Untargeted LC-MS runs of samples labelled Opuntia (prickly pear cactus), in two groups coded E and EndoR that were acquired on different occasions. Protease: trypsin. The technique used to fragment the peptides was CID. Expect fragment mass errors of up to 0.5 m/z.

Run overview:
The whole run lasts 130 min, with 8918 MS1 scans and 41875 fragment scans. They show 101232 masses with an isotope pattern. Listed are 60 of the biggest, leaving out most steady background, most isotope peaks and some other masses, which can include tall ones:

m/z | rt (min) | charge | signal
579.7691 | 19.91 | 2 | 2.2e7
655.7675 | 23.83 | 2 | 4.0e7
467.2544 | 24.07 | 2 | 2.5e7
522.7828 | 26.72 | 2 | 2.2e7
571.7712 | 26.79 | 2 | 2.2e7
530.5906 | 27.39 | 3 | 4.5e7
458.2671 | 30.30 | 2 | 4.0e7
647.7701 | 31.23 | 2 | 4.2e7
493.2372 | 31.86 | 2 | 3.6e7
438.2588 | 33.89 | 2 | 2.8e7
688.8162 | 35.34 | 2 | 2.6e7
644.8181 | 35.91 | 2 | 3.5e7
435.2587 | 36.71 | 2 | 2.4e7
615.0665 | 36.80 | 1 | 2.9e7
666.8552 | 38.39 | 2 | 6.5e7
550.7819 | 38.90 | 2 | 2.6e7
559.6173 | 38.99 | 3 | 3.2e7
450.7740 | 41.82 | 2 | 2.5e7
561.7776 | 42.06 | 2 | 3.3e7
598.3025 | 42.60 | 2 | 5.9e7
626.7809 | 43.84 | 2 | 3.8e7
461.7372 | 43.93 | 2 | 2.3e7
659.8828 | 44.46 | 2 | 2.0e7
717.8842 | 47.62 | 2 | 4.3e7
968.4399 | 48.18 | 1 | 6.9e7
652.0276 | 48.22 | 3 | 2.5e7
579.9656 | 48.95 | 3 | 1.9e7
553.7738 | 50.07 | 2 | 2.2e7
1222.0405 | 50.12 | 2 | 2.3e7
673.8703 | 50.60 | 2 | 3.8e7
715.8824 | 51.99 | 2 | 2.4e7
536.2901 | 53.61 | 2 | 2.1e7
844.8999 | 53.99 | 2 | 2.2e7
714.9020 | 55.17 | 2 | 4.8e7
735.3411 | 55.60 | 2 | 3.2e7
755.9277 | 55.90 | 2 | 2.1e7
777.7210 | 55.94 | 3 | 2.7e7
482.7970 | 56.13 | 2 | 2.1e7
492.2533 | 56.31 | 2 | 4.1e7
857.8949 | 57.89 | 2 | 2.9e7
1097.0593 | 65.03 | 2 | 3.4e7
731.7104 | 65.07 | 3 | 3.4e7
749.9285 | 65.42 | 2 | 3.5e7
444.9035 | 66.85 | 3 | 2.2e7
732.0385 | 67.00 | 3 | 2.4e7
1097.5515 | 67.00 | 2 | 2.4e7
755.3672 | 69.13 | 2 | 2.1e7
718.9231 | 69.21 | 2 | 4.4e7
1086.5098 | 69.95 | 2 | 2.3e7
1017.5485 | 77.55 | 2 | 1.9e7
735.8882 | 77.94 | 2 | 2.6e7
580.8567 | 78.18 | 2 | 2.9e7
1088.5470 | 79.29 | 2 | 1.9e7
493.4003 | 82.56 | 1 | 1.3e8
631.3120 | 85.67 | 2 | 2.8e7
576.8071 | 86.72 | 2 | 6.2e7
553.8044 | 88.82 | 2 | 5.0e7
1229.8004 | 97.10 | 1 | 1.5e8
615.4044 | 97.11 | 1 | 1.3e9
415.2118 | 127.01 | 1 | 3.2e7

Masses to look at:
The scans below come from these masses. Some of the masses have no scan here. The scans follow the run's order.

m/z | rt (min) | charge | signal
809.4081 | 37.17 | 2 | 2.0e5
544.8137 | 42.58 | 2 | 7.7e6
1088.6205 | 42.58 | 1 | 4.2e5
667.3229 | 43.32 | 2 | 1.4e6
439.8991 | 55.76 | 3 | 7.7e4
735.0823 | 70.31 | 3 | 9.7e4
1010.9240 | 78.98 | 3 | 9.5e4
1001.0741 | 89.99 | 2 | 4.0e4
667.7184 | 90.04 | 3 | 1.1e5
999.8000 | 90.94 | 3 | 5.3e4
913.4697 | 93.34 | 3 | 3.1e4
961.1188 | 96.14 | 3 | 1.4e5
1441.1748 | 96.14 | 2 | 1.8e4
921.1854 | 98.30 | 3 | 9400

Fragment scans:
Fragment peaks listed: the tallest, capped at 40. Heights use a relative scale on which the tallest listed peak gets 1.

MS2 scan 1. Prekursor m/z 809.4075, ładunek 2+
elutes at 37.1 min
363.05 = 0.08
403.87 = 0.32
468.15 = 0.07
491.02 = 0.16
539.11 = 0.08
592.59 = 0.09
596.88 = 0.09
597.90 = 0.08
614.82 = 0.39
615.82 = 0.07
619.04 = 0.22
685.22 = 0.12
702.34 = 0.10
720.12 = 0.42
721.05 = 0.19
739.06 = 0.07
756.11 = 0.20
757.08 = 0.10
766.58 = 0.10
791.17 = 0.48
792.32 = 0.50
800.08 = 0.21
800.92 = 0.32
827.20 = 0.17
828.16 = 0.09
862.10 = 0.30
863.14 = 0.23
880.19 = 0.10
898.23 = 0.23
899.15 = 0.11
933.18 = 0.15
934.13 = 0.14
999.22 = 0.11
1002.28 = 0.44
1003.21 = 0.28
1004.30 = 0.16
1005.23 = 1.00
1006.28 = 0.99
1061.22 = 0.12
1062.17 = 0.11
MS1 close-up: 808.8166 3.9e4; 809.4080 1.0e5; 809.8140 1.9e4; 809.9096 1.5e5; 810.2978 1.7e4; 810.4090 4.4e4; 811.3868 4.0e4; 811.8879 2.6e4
What each peak is: {"363.05": "y3", "491.02": "y4", "619.04": "y5", "720.12": "y6", "791.17": "y7", "862.10": "y8", "933.18": "y9", "1061.22": "y10", "702.34": "y14++", "685.22": "b7", "756.11": "b8", "827.20": "b9", "898.23": "b10", "999.22": "b11", "468.15": "b5-H2O", "539.11": "b6-H2O", "739.06": "b8-NH3", "880.19": "b10-H2O", "800.08": "precursor-H2O++", "721.05": "y6 M+1", "757.08": "b8 M+1", "828.16": "b9 M+1", "899.15": "b10 M+1"}
Ranking:
  TLAEAAQAAATQQTDK: firm, 99%

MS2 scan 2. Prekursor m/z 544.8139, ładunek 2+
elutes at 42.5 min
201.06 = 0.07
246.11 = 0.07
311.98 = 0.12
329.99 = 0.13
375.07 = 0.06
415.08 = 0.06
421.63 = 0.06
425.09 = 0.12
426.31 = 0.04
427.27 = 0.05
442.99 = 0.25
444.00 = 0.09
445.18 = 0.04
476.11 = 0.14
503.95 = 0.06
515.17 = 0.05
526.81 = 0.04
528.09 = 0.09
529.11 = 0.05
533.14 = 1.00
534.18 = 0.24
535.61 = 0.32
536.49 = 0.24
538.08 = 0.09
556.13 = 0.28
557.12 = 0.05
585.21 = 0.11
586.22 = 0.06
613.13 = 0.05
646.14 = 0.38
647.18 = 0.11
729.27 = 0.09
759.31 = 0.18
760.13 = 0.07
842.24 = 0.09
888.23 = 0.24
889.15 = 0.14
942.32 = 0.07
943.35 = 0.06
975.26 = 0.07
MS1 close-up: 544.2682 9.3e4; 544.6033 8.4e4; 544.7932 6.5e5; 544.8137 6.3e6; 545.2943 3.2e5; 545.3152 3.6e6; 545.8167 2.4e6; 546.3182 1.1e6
What each peak is: {"246.11": "y2", "375.07": "y3", "476.11": "y4", "533.14": "y5", "646.14": "y6", "759.31": "y7", "888.23": "y8", "975.26": "y9", "201.06": "b2", "329.99": "b3", "442.99": "b4", "556.13": "b5", "613.13": "b6", "942.32": "b9", "515.17": "y5-H2O", "311.98": "b3-H2O", "425.09": "b4-H2O", "538.08": "b5-H2O", "415.08": "a4", "585.21": "a6", "535.61": "precursor-H2O++", "444.00": "b4 M+1", "534.18": "y5 M+1", "557.12": "b5 M+1", "647.18": "y6 M+1", "760.13": "y7 M+1", "889.15": "y8 M+1"}
Ranking:
  LSELLGTEVK: firm, 99%

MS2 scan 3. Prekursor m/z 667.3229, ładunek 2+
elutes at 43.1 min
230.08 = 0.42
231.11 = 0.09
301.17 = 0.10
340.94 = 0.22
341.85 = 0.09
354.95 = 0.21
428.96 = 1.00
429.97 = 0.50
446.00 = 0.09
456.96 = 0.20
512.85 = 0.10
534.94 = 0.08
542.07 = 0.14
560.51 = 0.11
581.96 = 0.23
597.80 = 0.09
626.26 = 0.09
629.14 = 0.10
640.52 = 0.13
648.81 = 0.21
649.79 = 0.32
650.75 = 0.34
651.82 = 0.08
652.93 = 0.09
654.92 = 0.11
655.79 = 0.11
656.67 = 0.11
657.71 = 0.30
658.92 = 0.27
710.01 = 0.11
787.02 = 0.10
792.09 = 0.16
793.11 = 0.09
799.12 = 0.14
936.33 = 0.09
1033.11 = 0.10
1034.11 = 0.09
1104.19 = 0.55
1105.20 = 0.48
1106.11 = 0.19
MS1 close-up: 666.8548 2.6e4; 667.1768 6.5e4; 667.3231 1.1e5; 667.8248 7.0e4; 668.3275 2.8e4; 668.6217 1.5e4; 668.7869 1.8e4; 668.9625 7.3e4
What each peak is: {"230.08": "y2", "534.94": "y5", "792.09": "y7", "428.96": "b5", "542.07": "b6", "799.12": "b8", "1104.19": "b11", "354.95": "y4-NH3", "340.94": "b4-NH3", "793.11": "y7 M+1", "1105.20": "b11 M+1"}
Ranking:
  AQASALEQYAAPN: tentative, 40%

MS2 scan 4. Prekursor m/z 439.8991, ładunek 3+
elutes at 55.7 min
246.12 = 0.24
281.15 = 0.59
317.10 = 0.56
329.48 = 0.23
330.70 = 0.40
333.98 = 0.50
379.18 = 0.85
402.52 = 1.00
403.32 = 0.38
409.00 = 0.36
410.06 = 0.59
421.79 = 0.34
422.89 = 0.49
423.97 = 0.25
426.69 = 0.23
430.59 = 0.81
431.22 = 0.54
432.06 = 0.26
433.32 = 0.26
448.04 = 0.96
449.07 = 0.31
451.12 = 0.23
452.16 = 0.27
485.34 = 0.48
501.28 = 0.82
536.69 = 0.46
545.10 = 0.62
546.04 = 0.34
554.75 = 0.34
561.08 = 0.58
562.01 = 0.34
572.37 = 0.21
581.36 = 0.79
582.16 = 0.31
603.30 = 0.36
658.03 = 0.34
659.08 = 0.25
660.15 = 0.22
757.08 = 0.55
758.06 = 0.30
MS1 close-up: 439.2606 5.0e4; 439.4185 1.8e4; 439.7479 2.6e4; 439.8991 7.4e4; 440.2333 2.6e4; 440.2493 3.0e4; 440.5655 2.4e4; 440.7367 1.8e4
What each peak is: {"246.12": "y2", "317.10": "y3", "448.04": "y4", "561.08": "y5", "330.70": "y6++", "430.59": "y8++", "581.36": "y11++", "658.03": "b7", "329.48": "b7++", "757.08": "b8", "379.18": "b8++", "501.28": "b10++", "536.69": "b11++", "426.69": "b9-H2O++", "572.37": "b12++ or y11-H2O++", "449.07": "y4 M+1", "758.06": "b8 M+1"}
Ranking:
  GVDADTVVLMAAR: firm, 99%

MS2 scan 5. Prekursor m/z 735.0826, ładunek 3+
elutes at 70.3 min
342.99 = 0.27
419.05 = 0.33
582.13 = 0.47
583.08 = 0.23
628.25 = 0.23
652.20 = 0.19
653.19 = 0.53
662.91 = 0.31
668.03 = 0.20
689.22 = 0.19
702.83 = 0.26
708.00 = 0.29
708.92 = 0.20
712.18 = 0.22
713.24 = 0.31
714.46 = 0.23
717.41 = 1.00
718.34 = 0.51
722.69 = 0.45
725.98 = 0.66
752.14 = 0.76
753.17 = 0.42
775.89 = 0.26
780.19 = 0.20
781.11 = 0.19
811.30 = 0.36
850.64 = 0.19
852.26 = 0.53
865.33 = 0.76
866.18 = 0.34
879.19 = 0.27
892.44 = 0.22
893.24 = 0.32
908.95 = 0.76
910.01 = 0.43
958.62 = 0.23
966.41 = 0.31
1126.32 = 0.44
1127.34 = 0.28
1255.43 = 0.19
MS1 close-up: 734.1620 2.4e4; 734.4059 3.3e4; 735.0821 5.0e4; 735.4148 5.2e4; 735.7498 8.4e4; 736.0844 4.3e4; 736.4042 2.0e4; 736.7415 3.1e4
What each peak is: {"419.05": "y3", "582.13": "y4", "653.19": "y5", "865.33": "y16++", "908.95": "y17++", "958.62": "y18++", "775.89": "b16++", "811.30": "b17++", "893.24": "b18++", "966.41": "b19++", "652.20": "b7-H2O", "583.08": "y4 M+1"}
Ranking:
  GVMVSPVLKPGVVSVTAYFPR: good, 90%

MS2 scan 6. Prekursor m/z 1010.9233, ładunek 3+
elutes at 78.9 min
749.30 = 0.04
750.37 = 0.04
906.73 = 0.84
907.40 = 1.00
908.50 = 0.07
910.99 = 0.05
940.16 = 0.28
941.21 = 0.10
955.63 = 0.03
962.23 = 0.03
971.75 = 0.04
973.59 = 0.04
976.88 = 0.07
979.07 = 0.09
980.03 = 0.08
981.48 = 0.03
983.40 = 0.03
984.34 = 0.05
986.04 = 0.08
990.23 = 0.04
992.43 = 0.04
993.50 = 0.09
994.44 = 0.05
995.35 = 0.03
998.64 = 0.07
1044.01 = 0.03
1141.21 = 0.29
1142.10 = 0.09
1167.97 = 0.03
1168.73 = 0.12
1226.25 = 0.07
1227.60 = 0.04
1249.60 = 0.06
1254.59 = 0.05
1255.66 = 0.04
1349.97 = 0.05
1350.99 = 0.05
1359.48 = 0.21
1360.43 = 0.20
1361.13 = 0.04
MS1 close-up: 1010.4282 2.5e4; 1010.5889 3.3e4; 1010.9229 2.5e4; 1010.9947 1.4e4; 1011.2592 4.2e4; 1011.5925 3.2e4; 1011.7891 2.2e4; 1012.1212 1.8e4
What each peak is: {"986.04": "y18++", "1141.21": "y21++", "1226.25": "y23++", "906.73": "y26+++", "940.16": "y27+++"}
Ranking:
  IVVPIGGIPVDTSELELKPQGQLTVTVVK selected as M+1: good, 85%

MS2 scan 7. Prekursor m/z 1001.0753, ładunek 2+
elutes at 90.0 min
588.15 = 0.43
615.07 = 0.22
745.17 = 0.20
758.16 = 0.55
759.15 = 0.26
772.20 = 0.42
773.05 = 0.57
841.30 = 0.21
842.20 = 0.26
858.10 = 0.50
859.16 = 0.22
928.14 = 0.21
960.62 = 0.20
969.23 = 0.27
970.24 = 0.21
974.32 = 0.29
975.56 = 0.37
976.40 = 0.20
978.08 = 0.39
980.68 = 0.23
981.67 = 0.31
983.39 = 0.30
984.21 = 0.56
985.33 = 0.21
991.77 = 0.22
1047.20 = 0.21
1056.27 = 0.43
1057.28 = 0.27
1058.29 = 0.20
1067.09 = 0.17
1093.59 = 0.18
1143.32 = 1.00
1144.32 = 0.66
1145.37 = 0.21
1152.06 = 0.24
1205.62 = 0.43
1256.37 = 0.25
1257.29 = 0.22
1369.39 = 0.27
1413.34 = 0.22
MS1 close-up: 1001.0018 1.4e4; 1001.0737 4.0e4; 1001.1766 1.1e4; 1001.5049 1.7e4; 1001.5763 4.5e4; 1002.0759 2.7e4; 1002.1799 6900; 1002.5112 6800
What each peak is: {"588.15": "y6", "758.16": "y8", "1056.27": "y11", "1143.32": "y12", "858.10": "b8", "1413.34": "b14", "841.30": "b8-NH3", "928.14": "b9-NH3", "984.21": "b10-H2O", "974.32": "a10", "991.77": "precursor-H2O++", "859.16": "b8 M+1", "1057.28": "y11 M+1", "1144.32": "y12 M+1"}
Ranking:
  LFASNILVSGLQGLGAEIAK: good, 90%

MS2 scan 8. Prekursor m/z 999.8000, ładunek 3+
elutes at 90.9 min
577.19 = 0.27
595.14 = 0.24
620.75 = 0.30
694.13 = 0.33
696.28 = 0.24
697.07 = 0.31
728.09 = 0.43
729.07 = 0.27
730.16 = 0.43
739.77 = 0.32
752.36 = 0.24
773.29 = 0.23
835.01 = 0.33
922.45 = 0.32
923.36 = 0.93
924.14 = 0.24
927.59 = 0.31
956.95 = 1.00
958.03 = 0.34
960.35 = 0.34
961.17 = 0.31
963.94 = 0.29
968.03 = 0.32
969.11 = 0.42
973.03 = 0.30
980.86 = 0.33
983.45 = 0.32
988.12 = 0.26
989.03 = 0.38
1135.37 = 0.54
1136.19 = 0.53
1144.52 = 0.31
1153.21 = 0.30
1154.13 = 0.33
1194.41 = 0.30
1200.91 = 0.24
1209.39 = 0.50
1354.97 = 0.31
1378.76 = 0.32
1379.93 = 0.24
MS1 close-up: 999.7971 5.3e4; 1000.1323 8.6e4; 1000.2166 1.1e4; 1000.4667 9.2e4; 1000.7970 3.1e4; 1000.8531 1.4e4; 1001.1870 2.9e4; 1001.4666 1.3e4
What each peak is: {"728.09": "y5", "1153.21": "y9", "577.19": "y9++", "620.75": "y10++", "835.01": "y14++", "1200.91": "y21++", "923.36": "b18++", "1354.97": "b25++"}
Ranking:
  VSNSPLISAVMTELEADSPVTQC[Carbamidomethyl]DYDR: tentative, 60%

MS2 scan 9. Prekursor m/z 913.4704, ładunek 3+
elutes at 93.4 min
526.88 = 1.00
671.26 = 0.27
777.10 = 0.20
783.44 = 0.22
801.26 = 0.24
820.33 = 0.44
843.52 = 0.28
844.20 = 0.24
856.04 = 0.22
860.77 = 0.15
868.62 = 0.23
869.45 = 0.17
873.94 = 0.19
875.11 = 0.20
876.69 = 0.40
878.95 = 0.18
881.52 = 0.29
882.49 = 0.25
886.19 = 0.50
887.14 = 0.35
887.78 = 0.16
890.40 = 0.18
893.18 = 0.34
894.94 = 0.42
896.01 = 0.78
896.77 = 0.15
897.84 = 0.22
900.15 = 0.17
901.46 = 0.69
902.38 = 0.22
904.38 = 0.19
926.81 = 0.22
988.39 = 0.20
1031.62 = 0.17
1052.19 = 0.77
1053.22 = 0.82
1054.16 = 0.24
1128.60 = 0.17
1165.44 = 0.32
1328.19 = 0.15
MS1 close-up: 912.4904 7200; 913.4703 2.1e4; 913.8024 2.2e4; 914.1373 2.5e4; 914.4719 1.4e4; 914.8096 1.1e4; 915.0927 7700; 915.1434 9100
What each peak is: {"671.26": "y5", "1052.19": "y10", "526.88": "y10++", "820.33": "y16++", "876.69": "y17++", "926.81": "y18++", "886.19": "b9", "844.20": "b17++", "887.14": "b9 M+1"}
Ranking:
  TALDSIDGITIGSLDDVPGGAVTTFFR: tentative, 60%

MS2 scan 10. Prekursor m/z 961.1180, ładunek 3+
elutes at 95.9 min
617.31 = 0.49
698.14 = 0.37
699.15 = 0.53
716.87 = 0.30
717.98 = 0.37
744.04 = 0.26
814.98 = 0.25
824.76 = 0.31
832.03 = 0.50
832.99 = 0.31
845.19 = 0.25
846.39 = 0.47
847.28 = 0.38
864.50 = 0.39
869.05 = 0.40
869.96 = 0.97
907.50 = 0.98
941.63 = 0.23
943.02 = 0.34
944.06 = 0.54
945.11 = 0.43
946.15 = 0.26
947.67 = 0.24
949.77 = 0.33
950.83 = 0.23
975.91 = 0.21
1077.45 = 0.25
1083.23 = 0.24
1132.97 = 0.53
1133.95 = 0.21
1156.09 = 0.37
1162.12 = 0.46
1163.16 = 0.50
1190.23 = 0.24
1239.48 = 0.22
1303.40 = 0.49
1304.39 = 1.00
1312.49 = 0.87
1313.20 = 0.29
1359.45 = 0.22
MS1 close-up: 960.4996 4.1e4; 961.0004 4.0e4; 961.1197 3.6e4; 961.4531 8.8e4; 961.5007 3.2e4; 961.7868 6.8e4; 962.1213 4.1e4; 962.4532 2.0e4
What each peak is: {"832.03": "y7", "824.76": "y14++", "1156.09": "y20++", "1312.49": "y23++", "975.91": "b9", "1162.12": "b11", "716.87": "b14++", "1132.97": "b21++", "1190.23": "b22++", "814.98": "y7-NH3", "717.98": "y6 or b7", "832.99": "y7 M+1"}
Ranking:
  GAEPSEFEESVAQALFDLENTNNELK: good, 90%

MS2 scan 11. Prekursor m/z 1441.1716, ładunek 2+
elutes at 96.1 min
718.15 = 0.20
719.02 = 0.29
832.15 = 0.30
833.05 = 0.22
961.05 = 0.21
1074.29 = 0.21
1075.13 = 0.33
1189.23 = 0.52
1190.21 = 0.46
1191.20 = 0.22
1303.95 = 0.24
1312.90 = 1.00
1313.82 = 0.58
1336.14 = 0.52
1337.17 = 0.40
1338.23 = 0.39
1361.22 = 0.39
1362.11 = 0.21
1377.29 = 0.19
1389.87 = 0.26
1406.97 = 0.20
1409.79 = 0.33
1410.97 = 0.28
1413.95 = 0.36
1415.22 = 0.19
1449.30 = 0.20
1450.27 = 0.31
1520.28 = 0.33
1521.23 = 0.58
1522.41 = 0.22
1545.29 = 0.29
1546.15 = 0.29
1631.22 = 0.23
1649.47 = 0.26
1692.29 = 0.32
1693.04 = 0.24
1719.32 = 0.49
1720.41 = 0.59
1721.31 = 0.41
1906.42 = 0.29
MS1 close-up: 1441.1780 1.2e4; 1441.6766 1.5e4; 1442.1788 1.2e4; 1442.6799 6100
What each peak is: {"718.15": "y6", "832.15": "y7", "961.05": "y8", "1074.29": "y9", "1189.23": "y10", "1336.14": "y11", "1449.30": "y12", "1520.28": "y13", "1312.90": "y23++", "1377.29": "y24++", "1361.22": "b13", "1545.29": "b15", "1692.29": "b16", "1415.22": "b14-NH3", "1190.21": "y10 M+1", "1337.17": "y11 M+1", "1362.11": "b13 M+1", "1546.15": "b15 M+1"}
Ranking:
  GAEPSEFEESVAQALFDLENTNNELK: good, 90%

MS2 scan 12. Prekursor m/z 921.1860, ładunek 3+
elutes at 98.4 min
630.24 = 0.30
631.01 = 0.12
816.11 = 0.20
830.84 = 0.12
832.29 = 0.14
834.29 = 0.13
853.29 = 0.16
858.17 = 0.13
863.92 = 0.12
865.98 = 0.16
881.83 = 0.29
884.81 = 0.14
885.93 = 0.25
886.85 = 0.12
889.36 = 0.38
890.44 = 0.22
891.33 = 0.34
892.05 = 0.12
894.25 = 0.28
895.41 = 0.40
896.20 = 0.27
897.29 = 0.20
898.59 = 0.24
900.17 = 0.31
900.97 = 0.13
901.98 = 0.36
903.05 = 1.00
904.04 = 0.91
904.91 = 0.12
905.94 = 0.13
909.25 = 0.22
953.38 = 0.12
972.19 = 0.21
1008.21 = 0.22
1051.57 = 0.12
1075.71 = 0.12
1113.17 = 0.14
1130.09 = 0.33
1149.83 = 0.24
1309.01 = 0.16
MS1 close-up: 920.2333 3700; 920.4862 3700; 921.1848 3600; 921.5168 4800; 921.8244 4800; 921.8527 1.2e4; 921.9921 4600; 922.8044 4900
What each peak is: {"895.41": "y18++", "1130.09": "y22++", "1149.83": "b22++", "1051.57": "b9-H2O", "1008.21": "y20++ or b19++"}
Ranking:
  FELLPFPQPPPPAAPQSLSGLLFAVK: tentative, 50%

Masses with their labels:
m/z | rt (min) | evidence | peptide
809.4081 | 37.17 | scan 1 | TLAEAAQAAATQQTDK
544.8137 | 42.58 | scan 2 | LSELLGTEVK
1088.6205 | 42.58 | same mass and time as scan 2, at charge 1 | LSELLGTEVK
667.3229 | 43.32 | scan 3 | AQASALEQYAAPN (only a guess)
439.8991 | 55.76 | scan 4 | GVDADTVVLMAAR
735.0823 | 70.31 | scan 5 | GVMVSPVLKPGVVSVTAYFPR
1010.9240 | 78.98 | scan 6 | IVVPIGGIPVDTSELELKPQGQLTVTVVK selected as M+1
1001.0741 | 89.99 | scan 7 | LFASNILVSGLQGLGAEIAK
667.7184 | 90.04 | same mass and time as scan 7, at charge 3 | LFASNILVSGLQGLGAEIAK
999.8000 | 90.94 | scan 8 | VSNSPLISAVMTELEADSPVTQC[Carbamidomethyl]DYDR (uncertain)
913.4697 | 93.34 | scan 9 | TALDSIDGITIGSLDDVPGGAVTTFFR (uncertain)
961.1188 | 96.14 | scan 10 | GAEPSEFEESVAQALFDLENTNNELK
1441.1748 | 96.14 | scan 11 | GAEPSEFEESVAQALFDLENTNNELK
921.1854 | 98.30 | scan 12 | FELLPFPQPPPPAAPQSLSGLLFAVK (only a guess)